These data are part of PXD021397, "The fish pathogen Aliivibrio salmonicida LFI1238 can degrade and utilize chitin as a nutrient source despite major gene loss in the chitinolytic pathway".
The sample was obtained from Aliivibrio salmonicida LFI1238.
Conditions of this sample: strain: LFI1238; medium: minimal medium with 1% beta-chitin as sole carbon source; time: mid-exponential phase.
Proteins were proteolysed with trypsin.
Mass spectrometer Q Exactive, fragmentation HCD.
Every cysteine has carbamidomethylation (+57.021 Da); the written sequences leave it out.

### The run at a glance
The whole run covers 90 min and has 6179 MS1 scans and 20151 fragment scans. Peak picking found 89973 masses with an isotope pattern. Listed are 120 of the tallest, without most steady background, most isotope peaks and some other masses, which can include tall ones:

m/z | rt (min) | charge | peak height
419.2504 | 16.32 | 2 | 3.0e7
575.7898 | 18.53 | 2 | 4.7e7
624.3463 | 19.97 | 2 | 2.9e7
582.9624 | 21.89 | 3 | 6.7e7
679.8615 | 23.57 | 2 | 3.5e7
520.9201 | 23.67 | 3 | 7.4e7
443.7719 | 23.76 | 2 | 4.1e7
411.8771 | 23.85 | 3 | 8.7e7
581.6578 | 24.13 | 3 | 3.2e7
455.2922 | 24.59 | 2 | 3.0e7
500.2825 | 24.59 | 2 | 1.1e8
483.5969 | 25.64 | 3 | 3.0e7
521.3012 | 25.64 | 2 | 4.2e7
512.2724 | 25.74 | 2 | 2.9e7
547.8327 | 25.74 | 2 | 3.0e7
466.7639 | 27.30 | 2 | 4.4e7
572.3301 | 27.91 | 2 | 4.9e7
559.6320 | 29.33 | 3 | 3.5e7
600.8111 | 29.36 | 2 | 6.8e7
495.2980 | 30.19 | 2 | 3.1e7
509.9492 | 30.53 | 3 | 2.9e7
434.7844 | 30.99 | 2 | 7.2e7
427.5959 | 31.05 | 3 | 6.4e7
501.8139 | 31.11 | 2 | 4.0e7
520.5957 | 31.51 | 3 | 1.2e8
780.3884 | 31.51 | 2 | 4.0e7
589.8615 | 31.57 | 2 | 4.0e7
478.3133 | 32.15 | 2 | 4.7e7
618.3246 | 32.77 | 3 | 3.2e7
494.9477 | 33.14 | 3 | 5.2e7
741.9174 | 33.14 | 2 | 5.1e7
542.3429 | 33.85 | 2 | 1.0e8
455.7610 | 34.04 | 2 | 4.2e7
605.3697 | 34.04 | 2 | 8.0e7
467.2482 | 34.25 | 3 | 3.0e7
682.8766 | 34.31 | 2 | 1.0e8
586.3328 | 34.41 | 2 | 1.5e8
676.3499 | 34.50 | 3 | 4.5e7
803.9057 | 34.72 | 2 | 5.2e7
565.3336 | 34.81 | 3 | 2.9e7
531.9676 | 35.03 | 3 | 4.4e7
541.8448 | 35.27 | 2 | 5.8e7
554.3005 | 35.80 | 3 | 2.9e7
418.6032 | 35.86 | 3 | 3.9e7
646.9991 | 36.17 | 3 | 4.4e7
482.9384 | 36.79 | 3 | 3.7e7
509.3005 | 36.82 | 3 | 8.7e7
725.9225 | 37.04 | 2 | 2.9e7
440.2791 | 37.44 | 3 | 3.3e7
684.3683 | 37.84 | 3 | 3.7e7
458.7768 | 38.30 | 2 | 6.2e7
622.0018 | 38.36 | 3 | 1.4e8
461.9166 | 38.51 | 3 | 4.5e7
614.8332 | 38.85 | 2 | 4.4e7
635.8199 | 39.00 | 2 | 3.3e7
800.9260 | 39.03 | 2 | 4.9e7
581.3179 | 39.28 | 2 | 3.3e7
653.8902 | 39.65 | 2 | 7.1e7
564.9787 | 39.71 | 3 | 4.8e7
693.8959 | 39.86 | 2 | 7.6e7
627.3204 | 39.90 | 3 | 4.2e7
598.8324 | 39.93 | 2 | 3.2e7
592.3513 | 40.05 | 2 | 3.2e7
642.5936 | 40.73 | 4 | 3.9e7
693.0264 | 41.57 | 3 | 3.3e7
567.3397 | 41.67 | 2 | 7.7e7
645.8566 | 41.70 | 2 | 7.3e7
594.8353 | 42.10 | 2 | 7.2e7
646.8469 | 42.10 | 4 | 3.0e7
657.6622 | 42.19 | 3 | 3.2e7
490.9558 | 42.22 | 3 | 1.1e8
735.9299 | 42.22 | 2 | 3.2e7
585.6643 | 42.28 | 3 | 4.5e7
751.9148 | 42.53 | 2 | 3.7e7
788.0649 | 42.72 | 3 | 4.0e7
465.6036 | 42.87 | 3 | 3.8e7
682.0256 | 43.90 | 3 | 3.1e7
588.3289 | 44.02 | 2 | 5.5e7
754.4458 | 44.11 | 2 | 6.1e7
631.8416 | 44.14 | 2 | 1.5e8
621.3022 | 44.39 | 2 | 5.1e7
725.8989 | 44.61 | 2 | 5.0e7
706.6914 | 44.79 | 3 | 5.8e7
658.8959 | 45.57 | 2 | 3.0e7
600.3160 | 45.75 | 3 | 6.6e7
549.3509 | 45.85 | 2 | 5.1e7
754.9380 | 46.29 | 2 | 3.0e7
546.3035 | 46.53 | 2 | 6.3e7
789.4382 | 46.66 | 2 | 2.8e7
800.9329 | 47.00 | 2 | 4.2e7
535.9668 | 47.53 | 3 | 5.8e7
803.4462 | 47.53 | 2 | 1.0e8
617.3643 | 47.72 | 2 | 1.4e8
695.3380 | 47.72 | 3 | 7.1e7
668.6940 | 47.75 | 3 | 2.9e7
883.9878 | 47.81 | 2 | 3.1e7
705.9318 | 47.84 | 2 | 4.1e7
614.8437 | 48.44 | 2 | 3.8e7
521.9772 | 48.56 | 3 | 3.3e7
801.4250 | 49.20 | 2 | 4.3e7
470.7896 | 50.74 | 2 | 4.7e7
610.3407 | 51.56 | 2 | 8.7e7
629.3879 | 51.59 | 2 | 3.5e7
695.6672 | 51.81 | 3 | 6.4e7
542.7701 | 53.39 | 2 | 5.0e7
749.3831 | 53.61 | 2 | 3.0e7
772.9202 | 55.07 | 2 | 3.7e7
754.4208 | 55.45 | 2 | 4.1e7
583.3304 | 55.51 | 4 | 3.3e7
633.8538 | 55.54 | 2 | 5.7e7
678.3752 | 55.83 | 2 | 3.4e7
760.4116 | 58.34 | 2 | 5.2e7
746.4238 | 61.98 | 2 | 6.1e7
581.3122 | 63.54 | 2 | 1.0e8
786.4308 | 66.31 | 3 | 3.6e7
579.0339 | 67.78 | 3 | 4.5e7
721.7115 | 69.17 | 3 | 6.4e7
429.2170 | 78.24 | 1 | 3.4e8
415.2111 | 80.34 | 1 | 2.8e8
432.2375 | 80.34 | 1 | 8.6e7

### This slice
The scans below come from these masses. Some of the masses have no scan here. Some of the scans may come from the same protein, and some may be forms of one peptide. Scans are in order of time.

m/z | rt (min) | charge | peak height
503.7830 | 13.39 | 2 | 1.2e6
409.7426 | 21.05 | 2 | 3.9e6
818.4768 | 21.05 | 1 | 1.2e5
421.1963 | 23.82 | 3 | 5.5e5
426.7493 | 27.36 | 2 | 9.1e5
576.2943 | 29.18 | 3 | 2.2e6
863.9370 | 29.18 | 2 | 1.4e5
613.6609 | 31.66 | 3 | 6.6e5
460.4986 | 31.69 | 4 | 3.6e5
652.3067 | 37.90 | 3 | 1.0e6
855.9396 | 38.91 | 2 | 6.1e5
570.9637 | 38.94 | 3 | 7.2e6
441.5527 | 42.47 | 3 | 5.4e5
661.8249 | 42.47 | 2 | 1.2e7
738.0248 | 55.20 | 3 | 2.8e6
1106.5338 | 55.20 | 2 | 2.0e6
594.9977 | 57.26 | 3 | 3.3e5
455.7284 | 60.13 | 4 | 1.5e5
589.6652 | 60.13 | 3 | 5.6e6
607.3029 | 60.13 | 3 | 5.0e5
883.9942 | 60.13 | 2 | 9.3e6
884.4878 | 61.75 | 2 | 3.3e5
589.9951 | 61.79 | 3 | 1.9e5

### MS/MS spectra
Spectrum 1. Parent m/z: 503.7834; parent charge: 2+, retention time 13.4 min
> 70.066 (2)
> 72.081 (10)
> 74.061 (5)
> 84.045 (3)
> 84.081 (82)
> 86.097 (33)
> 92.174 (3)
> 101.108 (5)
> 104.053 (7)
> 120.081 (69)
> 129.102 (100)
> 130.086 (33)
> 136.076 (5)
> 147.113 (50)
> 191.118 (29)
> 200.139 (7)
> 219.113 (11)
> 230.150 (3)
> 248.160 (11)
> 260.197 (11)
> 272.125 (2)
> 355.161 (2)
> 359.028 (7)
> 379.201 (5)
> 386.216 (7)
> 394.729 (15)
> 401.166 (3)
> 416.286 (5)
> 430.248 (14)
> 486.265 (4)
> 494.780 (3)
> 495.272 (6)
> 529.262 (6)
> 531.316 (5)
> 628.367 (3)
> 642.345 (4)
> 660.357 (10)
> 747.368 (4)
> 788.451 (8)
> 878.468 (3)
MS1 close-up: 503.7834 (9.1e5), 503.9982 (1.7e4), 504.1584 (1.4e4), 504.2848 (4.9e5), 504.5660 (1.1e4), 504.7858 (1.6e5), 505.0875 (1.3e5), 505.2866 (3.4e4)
Interpretation: FAKEDGVIK
Estimated confidence: probable
Not ruled out: KGTELVMTK (outside chance)
Protein: Peptidyl-prolyl cis-trans isomerase (fkpA, B6EPR0)
Annotation for the first candidate: 72.08 (imm. V) | 84.05 (imm. E-18) | 84.08 (imm. K-17) | 86.10 (imm. L/I) | 101.11 (imm. K) | 120.08 (imm. F) | 129.10 (y(1)-18) | 130.09 (y(1)-17) | 147.11 (y(1)) | 191.12 (a(2)) | 200.14 (int. AK) | 219.11 (b(2)) | 260.20 (y(2)) | 272.13 (int. DGV) | 386.22 (y(7)-17^2) | 394.73 (y(7)^2) | 401.17 (int. EDGV) | 416.29 (y(4)) | 430.25 (y(8)^2) | 494.78 (parent-18^2) | 495.27 (parent-17^2) | 531.32 (y(5)) | 642.35 (y(6)-18) | 660.36 (y(6)) | 747.37 (b(7)) | 788.45 (y(7))

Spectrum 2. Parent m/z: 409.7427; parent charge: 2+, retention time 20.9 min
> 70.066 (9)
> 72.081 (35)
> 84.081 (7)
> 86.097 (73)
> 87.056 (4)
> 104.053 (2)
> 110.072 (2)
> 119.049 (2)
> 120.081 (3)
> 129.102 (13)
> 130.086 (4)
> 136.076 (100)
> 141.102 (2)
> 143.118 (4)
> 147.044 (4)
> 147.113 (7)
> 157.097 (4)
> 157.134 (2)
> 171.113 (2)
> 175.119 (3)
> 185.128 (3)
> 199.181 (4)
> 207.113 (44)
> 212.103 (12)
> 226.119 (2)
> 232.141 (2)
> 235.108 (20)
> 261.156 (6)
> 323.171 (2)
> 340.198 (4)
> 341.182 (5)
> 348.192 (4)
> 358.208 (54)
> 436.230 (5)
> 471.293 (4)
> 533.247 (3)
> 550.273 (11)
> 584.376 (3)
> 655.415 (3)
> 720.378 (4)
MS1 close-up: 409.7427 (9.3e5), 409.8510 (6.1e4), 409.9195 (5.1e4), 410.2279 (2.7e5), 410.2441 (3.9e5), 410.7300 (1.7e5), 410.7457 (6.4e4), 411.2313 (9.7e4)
Interpretation: YALIPNK
Estimated confidence: secure
Protein: Arginine/ornithine periplasmic binding protein-dependent transporter (aotJ, B6EH61)
Annotation: 70.07 (imm. P) | 84.08 (imm. K-17) | 86.10 (imm. L/I) | 87.06 (imm. N) | 129.10 (y(1)-18) | 130.09 (y(1)-17) | 136.08 (imm. Y) | 147.11 (y(1)) | 157.13 (int. AL-28) | 185.13 (int. AL) | 207.11 (a(2)) | 212.10 (int. PN) | 235.11 (b(2)) | 261.16 (y(2)) | 340.20 (y(3)-18) | 341.18 (y(3)-17) | 348.19 (b(3)) | 358.21 (y(3)) | 471.29 (y(4)) | 584.38 (y(5)) | 655.42 (y(6))

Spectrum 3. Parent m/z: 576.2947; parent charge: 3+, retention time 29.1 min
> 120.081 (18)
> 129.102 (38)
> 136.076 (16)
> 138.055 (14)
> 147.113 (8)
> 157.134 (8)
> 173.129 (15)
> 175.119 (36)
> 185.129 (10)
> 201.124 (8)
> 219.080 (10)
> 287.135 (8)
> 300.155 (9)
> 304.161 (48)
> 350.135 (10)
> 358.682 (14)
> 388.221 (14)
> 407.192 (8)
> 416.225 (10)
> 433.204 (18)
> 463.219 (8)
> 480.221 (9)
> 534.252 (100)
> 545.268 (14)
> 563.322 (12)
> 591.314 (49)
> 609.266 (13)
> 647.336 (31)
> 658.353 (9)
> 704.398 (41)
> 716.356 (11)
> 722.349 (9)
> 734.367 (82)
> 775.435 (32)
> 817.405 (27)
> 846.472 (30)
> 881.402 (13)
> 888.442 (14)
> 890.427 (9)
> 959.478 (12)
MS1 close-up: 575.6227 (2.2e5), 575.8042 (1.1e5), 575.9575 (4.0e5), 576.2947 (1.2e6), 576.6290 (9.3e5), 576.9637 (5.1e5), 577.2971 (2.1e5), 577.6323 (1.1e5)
Interpretation: KYDAIIAAM[Oxidation]SITEER
Estimated confidence: secure
Protein: Arginine/ornithine periplasmic binding protein-dependent transporter (aotJ, B6EH61)
Annotation: 136.08 (imm. Y) | 157.13 (int. AI-28) | 173.13 (int. SI-28) | 175.12 (y(1)) | 185.13 (int. AI) | 201.12 (int. SI) | 219.08 (int. AM[Oxidation]) | 287.14 (y(2)-17) | 300.16 (int. DAI) | 304.16 (y(2)) | 350.14 (int. YDA) | 358.68 (y(6)-18^2) | 388.22 (b(7)^2) | 407.19 (b(3)) | 433.20 (y(3)) | 463.22 (int. YDAI) | 534.25 (y(4)) | 563.32 (a(5)) | 591.31 (b(5)) | 647.34 (y(5)) | 704.40 (b(6)) | 716.36 (y(6)-18) | 734.37 (y(6)) | 775.44 (b(7)) | 817.41 (y(7)-64) | 846.47 (b(8)) | 881.40 (y(7)) | 888.44 (y(8)-64) | 959.48 (y(9)-64)

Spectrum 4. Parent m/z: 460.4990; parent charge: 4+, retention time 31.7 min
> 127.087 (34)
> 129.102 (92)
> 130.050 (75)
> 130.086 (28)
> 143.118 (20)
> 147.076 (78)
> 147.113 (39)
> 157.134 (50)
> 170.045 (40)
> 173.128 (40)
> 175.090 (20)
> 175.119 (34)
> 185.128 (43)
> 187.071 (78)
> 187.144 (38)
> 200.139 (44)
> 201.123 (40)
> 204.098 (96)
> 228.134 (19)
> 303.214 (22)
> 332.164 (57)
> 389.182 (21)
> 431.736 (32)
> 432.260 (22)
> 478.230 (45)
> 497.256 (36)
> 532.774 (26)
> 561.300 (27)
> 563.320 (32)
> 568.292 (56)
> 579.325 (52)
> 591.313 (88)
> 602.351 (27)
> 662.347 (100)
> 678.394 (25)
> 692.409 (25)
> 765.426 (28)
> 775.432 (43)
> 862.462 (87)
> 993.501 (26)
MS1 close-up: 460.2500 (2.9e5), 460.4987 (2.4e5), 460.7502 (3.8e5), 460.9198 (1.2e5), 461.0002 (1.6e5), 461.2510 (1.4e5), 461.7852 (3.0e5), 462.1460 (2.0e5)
Relative to scan 3, this peptide measures about 112.10 Da heavier. Shared peaks include that scan's b(5) and b(7). Moved by the same mass: scan 3's y(7) to 993.50 (y(8) here).
Interpretation: KYDAIIAAMSITEERK
Estimated confidence: secure
Protein: Arginine/ornithine periplasmic binding protein-dependent transporter (aotJ, B6EH61)
Annotation: 129.10 (y(1)-18) | 130.09 (y(1)-17) | 147.11 (y(1)) | 157.13 (int. AI-28) | 173.13 (int. SI-28) | 185.13 (int. AI) | 187.07 (int. DA) | 201.12 (int. SI) | 204.10 (b(3)^2) | 303.21 (y(2)) | 332.16 (int. MSI) | 389.18 (b(3)-18) | 431.74 (y(7)^2) | 432.26 (y(3)) | 478.23 (b(4)) | 497.26 (y(8)^2) | 532.77 (b(10)^2) | 561.30 (y(4)) | 563.32 (a(5)) | 568.29 (y(10)^2) | 591.31 (b(5)) | 662.35 (y(5)) | 775.43 (b(7)) | 862.46 (y(7)) | 993.50 (y(8))

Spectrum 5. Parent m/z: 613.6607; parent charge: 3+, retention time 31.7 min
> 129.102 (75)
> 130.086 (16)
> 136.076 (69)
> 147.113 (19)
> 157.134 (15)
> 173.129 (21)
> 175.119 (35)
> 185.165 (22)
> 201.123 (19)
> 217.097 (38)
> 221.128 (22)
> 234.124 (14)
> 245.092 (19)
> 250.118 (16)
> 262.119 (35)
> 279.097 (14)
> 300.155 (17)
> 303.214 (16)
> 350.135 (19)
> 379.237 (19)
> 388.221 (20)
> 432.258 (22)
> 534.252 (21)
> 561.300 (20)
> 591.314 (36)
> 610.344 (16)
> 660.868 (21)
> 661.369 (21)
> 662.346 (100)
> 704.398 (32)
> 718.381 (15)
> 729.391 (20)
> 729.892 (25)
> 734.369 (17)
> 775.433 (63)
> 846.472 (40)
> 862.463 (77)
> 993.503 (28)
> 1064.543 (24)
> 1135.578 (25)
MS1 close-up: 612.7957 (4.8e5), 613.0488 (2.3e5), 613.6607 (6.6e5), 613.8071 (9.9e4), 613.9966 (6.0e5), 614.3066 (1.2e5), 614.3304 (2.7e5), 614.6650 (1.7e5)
The same neutral mass as scan 4, in a different charge state and at about the same time. Recurring here: that scan's b(7), y(1), y(2), y(3), y(4), y(5), y(7) and y(8).
Interpretation: KYDAIIAAMSITEERK
Estimated confidence: secure
Protein: Arginine/ornithine periplasmic binding protein-dependent transporter (aotJ, B6EH61)
Annotation: 129.10 (y(1)-18) | 130.09 (y(1)-17) | 136.08 (imm. Y) | 147.11 (y(1)) | 173.13 (int. SI-28) | 201.12 (int. SI) | 279.10 (int. YD) | 300.16 (int. DAI) | 303.21 (y(2)) | 350.14 (int. YDA) | 388.22 (b(7)^2) | 432.26 (y(3)) | 561.30 (y(4)) | 591.31 (b(5)) | 662.35 (y(5)) | 704.40 (b(6)) | 775.43 (b(7)) | 846.47 (b(8)) | 862.46 (y(7)) | 993.50 (y(8)) | 1064.54 (b(10)) | 1135.58 (y(10))

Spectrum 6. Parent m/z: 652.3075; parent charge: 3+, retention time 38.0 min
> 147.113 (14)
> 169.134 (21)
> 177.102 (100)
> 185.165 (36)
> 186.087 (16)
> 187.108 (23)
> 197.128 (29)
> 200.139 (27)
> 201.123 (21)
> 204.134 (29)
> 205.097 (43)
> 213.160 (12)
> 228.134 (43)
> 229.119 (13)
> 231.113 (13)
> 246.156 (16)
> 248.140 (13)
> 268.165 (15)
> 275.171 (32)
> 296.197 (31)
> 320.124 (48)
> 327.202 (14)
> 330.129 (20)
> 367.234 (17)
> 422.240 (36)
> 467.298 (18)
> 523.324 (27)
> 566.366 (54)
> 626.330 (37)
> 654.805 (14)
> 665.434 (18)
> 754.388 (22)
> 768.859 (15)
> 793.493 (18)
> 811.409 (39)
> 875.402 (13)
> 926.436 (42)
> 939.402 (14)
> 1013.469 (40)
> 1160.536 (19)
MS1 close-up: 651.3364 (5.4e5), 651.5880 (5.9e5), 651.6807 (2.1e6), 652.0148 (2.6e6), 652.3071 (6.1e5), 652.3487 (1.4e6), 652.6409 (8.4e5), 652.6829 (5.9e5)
Interpretation: GFDVDIANALCKEM[Oxidation]EAR
Estimated confidence: probable
Protein: Arginine/ornithine periplasmic binding protein-dependent transporter (aotJ, B6EH61)
Annotation: 177.10 (a(2)) | 205.10 (b(2)) | 246.16 (y(2)) | 320.12 (b(3)) | 330.13 (int. DVD) | 654.81 (y(11)^2) | 768.86 (y(13)^2) | 875.40 (y(7)-64) | 939.40 (y(7))

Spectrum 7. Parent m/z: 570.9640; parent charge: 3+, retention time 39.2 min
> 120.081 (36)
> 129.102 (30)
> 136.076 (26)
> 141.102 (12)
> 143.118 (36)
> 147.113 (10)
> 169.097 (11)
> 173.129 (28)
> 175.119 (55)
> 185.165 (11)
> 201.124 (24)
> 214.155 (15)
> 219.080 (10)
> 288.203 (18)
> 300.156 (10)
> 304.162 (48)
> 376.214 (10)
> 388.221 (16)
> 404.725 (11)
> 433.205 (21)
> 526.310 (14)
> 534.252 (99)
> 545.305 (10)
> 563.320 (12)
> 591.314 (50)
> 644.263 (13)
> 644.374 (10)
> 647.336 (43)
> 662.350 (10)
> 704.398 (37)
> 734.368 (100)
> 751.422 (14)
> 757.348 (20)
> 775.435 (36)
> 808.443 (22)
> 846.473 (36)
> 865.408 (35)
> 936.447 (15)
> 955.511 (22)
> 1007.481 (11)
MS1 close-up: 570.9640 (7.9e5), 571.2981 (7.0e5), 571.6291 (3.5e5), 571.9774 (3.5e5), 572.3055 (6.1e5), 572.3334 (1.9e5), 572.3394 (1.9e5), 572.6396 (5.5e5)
Against scan 3, the neutral mass is about 15.99 Da lighter. Shared peaks include that scan's b(7)^2, b(8), y(1), y(2), y(3), y(4), y(5) and y(6). Moved by the same mass: that scan's y(7) to 865.41.
Interpretation: KYDAIIAAMSITEER
Estimated confidence: secure
Protein: Arginine/ornithine periplasmic binding protein-dependent transporter (aotJ, B6EH61)
Annotation: 136.08 (imm. Y) | 173.13 (int. SI-28) | 175.12 (y(1)) | 201.12 (int. SI) | 219.08 (int. MS) | 300.16 (int. DAI) | 304.16 (y(2)) | 388.22 (b(7)^2) | 433.21 (y(3)) | 534.25 (y(4)) | 563.32 (a(5)) | 591.31 (b(5)) | 647.34 (y(5)) | 704.40 (b(6)) | 734.37 (y(6)) | 775.44 (b(7)) | 846.47 (b(8)) | 865.41 (y(7)) | 936.45 (y(8)) | 1007.48 (y(9))

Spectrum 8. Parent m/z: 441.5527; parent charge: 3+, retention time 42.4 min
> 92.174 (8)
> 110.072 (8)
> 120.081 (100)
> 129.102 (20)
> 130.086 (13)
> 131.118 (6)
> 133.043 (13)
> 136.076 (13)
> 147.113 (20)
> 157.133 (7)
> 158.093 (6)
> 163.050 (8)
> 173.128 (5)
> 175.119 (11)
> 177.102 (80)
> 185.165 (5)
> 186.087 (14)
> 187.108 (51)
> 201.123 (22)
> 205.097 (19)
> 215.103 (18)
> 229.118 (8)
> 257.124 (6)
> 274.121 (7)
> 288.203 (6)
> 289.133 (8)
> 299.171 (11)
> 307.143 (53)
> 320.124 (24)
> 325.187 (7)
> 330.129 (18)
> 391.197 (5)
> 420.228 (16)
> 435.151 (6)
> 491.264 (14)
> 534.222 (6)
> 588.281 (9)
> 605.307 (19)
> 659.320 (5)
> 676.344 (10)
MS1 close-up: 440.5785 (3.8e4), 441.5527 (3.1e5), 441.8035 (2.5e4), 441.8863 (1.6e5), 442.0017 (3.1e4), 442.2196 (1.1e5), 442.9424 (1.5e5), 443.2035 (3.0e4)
Compared with scan 6, this peptide measures about 632.26 Da lighter. The peaks in common include scan 6's b(2) and b(3). Moved by the same mass: that scan's y(7) to 307.14 (y(2) here).
Interpretation: GFDVDIANALCK
Estimated confidence: secure
Protein: Arginine/ornithine periplasmic binding protein-dependent transporter (aotJ, B6EH61)
Annotation: 120.08 (imm. F) | 129.10 (y(1)-18) | 130.09 (y(1)-17) | 133.04 (imm. C(cam)) | 147.11 (y(1)) | 158.09 (int. AN-28) | 177.10 (a(2)) | 186.09 (int. AN) | 187.11 (int. DV-28) | 201.12 (int. DI-28) | 205.10 (b(2)) | 215.10 (int. DV) | 229.12 (int. DI) | 257.12 (int. ANA) | 274.12 (int. LC) | 289.13 (y(2)-18) | 299.17 (int. IAN) | 307.14 (y(2)) | 320.12 (b(3)) | 330.13 (int. DVD) | 420.23 (y(3)) | 491.26 (y(4)) | 534.22 (b(5)) | 588.28 (y(5)-17) | 605.31 (y(5)) | 659.32 (y(6)-17) | 676.34 (y(6))

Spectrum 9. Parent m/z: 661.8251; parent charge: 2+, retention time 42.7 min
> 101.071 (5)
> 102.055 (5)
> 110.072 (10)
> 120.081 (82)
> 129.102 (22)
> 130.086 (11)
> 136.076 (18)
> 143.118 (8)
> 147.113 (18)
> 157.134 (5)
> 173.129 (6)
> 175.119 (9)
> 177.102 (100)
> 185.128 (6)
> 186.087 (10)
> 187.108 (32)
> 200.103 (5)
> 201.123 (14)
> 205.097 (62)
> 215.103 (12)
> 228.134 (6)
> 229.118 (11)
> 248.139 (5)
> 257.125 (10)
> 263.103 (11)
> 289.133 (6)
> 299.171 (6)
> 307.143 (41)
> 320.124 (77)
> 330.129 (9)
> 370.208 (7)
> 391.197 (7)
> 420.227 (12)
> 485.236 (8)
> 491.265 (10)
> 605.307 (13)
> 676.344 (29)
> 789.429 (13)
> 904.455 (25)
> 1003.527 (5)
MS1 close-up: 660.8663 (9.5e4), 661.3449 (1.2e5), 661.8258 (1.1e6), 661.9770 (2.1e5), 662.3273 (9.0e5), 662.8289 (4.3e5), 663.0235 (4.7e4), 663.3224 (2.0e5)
The same neutral mass as scan 8, at another charge and at about the same time. Shared peaks include that scan's b(2), b(3), y(1), y(2), y(3), y(4), y(5) and y(6).
Interpretation: GFDVDIANALCK
Estimated confidence: secure
Protein: Arginine/ornithine periplasmic binding protein-dependent transporter (aotJ, B6EH61)
Annotation: 120.08 (imm. F) | 129.10 (y(1)-18) | 130.09 (y(1)-17) | 147.11 (y(1)) | 157.13 (int. IA-28) | 177.10 (a(2)) | 185.13 (int. IA) | 186.09 (int. AN) | 187.11 (int. DV-28) | 201.12 (int. DI-28) | 205.10 (b(2)) | 215.10 (int. DV) | 229.12 (int. DI) | 257.13 (int. ANA) | 263.10 (int. FD) | 289.13 (y(2)-18) | 299.17 (int. IAN) | 307.14 (y(2)) | 320.12 (b(3)) | 330.13 (int. DVD) | 370.21 (int. IANA) | 420.23 (y(3)) | 491.27 (y(4)) | 605.31 (y(5)) | 676.34 (y(6)) | 789.43 (y(7)) | 904.46 (y(8)) | 1003.53 (y(9))

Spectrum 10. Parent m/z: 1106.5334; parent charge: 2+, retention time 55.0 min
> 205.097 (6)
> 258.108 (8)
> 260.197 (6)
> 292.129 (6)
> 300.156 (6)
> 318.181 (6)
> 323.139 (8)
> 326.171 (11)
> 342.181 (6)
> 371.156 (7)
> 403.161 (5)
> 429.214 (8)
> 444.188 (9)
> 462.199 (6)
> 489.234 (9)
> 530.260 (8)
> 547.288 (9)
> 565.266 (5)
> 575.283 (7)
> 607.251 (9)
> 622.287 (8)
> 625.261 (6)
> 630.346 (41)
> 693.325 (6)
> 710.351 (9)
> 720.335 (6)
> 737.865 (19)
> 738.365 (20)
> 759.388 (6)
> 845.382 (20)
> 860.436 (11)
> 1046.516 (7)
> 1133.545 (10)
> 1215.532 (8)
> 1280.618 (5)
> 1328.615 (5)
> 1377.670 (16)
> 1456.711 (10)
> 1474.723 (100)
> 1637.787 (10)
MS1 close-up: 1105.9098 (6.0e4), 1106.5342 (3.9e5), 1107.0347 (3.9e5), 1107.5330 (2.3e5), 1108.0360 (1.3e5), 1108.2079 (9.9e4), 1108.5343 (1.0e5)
Interpretation: FGIEGAYPPFSWTEPSGELK
Estimated confidence: secure
Protein: Arginine/ornithine periplasmic binding protein-dependent transporter (aotJ, B6EH61)
Annotation: 205.10 (b(2)) | 258.11 (int. EGA) | 260.20 (y(2)) | 292.13 (int. GAY) | 300.16 (int. GIE) | 318.18 (b(3)) | 342.18 (int. PPF) | 371.16 (int. EPSG) | 429.21 (b(4)-18) | 547.29 (a(6)) | 575.28 (b(6)) | 630.35 (y(6)) | 720.34 (b(7)-18) | 737.87 (y(13)^2) | 738.37 (y(13)^2+i) | 759.39 (y(7)) | 860.44 (y(8)) | 1046.52 (y(9)) | 1133.55 (y(10)) | 1280.62 (y(11)) | 1377.67 (y(12)) | 1456.71 (y(13)-18) | 1474.72 (y(13)) | 1637.79 (y(14))

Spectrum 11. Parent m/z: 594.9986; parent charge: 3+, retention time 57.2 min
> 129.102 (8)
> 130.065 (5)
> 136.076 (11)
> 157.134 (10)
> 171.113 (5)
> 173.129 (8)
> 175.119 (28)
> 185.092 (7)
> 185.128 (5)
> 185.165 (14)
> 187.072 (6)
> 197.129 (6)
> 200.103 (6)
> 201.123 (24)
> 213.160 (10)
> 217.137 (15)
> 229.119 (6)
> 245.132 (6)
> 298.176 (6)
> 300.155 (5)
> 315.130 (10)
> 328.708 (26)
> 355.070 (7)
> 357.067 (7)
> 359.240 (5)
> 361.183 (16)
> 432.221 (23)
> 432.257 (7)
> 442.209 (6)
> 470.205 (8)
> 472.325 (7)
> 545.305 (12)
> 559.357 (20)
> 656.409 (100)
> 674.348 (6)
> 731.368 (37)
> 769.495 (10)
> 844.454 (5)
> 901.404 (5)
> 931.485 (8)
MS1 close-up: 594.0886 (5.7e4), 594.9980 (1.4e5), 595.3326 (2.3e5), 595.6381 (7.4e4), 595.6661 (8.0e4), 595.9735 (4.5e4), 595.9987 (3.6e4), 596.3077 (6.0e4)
Interpretation: IVAQDW[Oxidation]DGIIPSLLAR
Estimated confidence: favoured
Protein: Arginine/ornithine periplasmic binding protein-dependent transporter (aotJ, B6EH61), if the peptide is right
Annotation: 157.13 (int. LA-28) | 171.11 (int. VA) | 173.13 (int. SL-28) | 175.12 (y(1)) | 185.09 (int. PS) | 185.13 (int. LA) | 185.17 (a(2)) | 200.10 (int. AQ) | 201.12 (int. SL) | 213.16 (b(2)) | 298.18 (int. IPS) | 315.13 (int. AQD) | 328.71 (y(6)^2) | 359.24 (y(3)) | 472.33 (y(4)) | 559.36 (y(5)) | 656.41 (y(6)) | 769.50 (y(7)) | 901.40 (b(8))

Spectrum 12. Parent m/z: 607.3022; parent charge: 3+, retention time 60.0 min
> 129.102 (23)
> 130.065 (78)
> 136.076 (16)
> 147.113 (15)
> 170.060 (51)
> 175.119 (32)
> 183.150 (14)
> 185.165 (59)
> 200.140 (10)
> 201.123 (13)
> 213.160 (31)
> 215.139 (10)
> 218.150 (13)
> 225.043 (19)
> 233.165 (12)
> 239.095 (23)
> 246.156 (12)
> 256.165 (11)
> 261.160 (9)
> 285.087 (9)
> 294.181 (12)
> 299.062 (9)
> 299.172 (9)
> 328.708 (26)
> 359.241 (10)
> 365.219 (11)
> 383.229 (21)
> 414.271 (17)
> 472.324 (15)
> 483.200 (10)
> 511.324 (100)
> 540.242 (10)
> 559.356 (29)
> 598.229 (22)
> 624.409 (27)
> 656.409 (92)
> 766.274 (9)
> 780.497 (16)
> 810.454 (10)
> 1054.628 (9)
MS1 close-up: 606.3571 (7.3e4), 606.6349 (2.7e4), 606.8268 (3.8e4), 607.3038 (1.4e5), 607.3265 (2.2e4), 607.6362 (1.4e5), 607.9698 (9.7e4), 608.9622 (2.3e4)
Interpretation: IVAQDWDGIIPSLLAR with an iron(III) ion in place of three protons (+52.911 Da) (unlocalised)
Estimated confidence: probable
Protein: Arginine/ornithine periplasmic binding protein-dependent transporter (aotJ, B6EH61)
Annotation: 175.12 (y(1)) | 185.17 (a(2)) | 213.16 (b(2)) | 246.16 (y(2)) | 299.17 (int. VAQ) | 328.71 (y(6)^2) | 359.24 (y(3)) | 472.32 (y(4)) | 559.36 (y(5)) | 656.41 (y(6)) | 766.27 (b(6)) | 1054.63 (y(10))

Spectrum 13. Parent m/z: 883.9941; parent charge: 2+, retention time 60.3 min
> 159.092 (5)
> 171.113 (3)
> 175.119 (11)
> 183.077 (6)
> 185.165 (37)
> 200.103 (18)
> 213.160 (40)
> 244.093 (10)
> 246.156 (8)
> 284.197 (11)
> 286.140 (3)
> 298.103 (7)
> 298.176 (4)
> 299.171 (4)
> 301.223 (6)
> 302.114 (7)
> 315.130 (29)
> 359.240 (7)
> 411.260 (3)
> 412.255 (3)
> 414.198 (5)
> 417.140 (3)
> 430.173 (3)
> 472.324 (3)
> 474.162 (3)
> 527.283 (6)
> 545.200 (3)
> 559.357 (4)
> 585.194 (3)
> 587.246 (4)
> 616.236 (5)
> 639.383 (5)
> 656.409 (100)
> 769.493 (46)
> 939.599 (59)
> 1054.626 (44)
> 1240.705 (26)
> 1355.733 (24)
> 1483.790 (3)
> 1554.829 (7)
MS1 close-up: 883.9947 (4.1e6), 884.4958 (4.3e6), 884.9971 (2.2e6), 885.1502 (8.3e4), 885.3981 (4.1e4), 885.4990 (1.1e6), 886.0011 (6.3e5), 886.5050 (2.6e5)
Relative to scan 12, this peptide measures about 52.91 Da lighter. Recurring here: scan 12's b(2), y(1), y(2), y(3), y(4), y(5), y(6) and y(10).
Interpretation: IVAQDWDGIIPSLLAR
Estimated confidence: secure
Protein: Arginine/ornithine periplasmic binding protein-dependent transporter (aotJ, B6EH61)
Annotation: 159.09 (imm. W) | 171.11 (int. VA) | 175.12 (y(1)) | 185.17 (a(2)) | 200.10 (int. AQ) | 213.16 (b(2)) | 244.09 (int. QD) | 246.16 (y(2)) | 284.20 (b(3)) | 286.14 (int. DGI) | 298.18 (int. IPS) | 299.17 (int. VAQ) | 302.11 (int. DW) | 315.13 (int. AQD) | 359.24 (y(3)) | 411.26 (int. IIPS) | 412.26 (b(4)) | 414.20 (int. VAQD) | 417.14 (int. DWD) | 430.17 (int. QDW) | 472.32 (y(4)) | 474.16 (int. DWDG) | 527.28 (b(5)) | 545.20 (int. QDWD) | 559.36 (y(5)) | 639.38 (y(6)-17) | 656.41 (y(6)) | 769.49 (y(7)) | 939.60 (y(9)) | 1054.63 (y(10)) | 1240.71 (y(11)) | 1355.73 (y(12)) | 1483.79 (y(13)) | 1554.83 (y(14))

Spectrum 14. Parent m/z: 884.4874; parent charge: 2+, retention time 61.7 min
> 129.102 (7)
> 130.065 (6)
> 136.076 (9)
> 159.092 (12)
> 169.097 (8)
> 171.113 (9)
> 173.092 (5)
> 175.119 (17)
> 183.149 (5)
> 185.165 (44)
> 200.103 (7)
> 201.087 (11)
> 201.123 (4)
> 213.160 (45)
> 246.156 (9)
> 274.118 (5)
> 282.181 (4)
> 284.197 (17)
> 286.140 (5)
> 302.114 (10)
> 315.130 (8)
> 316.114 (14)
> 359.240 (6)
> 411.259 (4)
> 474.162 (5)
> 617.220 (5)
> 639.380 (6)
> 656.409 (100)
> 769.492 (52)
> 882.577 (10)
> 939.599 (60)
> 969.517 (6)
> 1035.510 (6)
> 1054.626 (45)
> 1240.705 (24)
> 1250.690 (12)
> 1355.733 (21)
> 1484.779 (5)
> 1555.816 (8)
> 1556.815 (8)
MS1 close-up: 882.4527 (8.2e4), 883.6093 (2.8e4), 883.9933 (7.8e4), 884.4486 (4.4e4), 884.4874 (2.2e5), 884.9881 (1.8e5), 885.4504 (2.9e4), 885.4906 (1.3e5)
Against scan 13, the neutral mass is about 0.99 Da heavier. Shared peaks include that scan's y(2), y(3), y(6), y(7), y(9), y(10), y(11) and y(12). Shifted by that mass: that scan's y(13) to 1484.78, y(14) to 1555.82.
Interpretation: IVAQ[Deamidated]DWDGIIPSLLAR
Estimated confidence: secure
Protein: Arginine/ornithine periplasmic binding protein-dependent transporter (aotJ, B6EH61)
Annotation: 159.09 (imm. W) | 171.11 (int. VA) | 173.09 (int. AQ[Deamidated]-28) | 175.12 (y(1)) | 185.17 (a(2)) | 201.09 (int. AQ[Deamidated]) | 201.12 (int. SL) | 213.16 (b(2)) | 246.16 (y(2)) | 274.12 (int. DW-28) | 284.20 (b(3)) | 286.14 (int. DGI) | 302.11 (int. DW) | 316.11 (int. AQ[Deamidated]D) | 359.24 (y(3)) | 411.26 (int. IIPS) | 474.16 (int. DWDG) | 639.38 (y(6)-17) | 656.41 (y(6)) | 769.49 (y(7)) | 882.58 (y(8)) | 939.60 (y(9)) | 1054.63 (y(10)) | 1240.71 (y(11)) | 1355.73 (y(12)) | 1484.78 (y(13)) | 1555.82 (y(14)) | 1556.82 (y(14)+i)

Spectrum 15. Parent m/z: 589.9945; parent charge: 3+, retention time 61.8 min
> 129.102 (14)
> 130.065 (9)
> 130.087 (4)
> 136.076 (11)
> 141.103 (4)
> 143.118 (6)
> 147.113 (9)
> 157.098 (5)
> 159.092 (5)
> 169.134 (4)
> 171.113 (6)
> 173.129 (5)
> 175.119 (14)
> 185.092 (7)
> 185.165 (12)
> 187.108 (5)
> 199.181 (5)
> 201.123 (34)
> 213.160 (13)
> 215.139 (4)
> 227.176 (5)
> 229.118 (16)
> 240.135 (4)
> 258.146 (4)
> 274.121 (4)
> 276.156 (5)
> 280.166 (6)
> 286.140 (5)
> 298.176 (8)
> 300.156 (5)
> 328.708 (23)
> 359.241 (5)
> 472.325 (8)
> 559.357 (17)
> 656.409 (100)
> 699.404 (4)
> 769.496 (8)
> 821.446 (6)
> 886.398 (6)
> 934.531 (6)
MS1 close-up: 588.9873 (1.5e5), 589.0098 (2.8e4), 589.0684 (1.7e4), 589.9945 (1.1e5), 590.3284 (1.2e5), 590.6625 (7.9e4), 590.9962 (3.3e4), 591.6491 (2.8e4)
The same neutral mass as scan 14, at another charge and at about the same time. Shared peaks include that scan's b(2), y(1), y(3), y(6) and y(7).
Interpretation: IVAQ[Deamidated]DWDGIIPSLLAR
Estimated confidence: probable
Protein: Arginine/ornithine periplasmic binding protein-dependent transporter (aotJ, B6EH61)
Annotation: 143.12 (int. VA-28) | 157.10 (int. PS-28) | 159.09 (imm. W) | 171.11 (int. VA) | 173.13 (int. SL-28) | 175.12 (y(1)) | 185.09 (int. PS) | 185.17 (a(2)) | 199.18 (int. II-28) | 201.12 (int. SL) | 213.16 (b(2)) | 227.18 (int. II) | 280.17 (int. IPS-18) | 286.14 (int. DGI) | 298.18 (int. IPS) | 300.16 (int. VAQ[Deamidated]) | 328.71 (y(6)^2) | 359.24 (y(3)) | 472.33 (y(4)) | 559.36 (y(5)) | 656.41 (y(6)) | 769.50 (y(7)) | 886.40 (b(8))

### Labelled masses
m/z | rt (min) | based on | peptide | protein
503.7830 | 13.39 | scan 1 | FAKEDGVIK | fkpA
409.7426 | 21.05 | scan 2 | YALIPNK | aotJ
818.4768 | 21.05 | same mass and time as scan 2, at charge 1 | YALIPNK | aotJ
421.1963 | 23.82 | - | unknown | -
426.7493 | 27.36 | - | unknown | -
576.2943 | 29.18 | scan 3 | KYDAIIAAM[Oxidation]SITEER | aotJ
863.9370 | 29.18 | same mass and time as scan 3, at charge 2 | KYDAIIAAM[Oxidation]SITEER | aotJ
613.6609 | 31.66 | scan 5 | KYDAIIAAMSITEERK | aotJ
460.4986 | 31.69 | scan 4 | KYDAIIAAMSITEERK | aotJ
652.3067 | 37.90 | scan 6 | GFDVDIANALCKEM[Oxidation]EAR | aotJ
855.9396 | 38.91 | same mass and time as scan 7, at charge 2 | KYDAIIAAMSITEER | aotJ
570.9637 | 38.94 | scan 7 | KYDAIIAAMSITEER | aotJ
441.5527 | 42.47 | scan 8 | GFDVDIANALCK | aotJ
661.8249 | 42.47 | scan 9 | GFDVDIANALCK | aotJ
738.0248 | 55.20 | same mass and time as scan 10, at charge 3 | FGIEGAYPPFSWTEPSGELK | aotJ
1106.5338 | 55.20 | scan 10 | FGIEGAYPPFSWTEPSGELK | aotJ
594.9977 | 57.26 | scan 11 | IVAQDW[Oxidation]DGIIPSLLAR (uncertain) | aotJ, if the peptide is right
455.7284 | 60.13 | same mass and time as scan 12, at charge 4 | IVAQDWDGIIPSLLAR, carrying an iron(III) ion in place of three protons (+52.911 Da) at an undetermined site | aotJ
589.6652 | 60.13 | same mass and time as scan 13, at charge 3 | IVAQDWDGIIPSLLAR | aotJ
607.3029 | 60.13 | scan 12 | IVAQDWDGIIPSLLAR + an iron(III) ion in place of three protons (+52.911 Da) (site open) | aotJ
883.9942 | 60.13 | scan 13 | IVAQDWDGIIPSLLAR | aotJ
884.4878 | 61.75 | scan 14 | IVAQ[Deamidated]DWDGIIPSLLAR | aotJ
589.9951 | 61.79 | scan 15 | IVAQ[Deamidated]DWDGIIPSLLAR | aotJ

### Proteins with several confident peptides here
- Scans 2, 3, 4, 5, 6, 7, 8, 9, 10, 12, 13, 14 and 15: 7 peptides of Arginine/ornithine periplasmic binding protein-dependent transporter (aotJ, B6EH61). These scans cover residues 29-65, 68-99 and 108-114 of its 258 residues. Scan 11 may belong here too.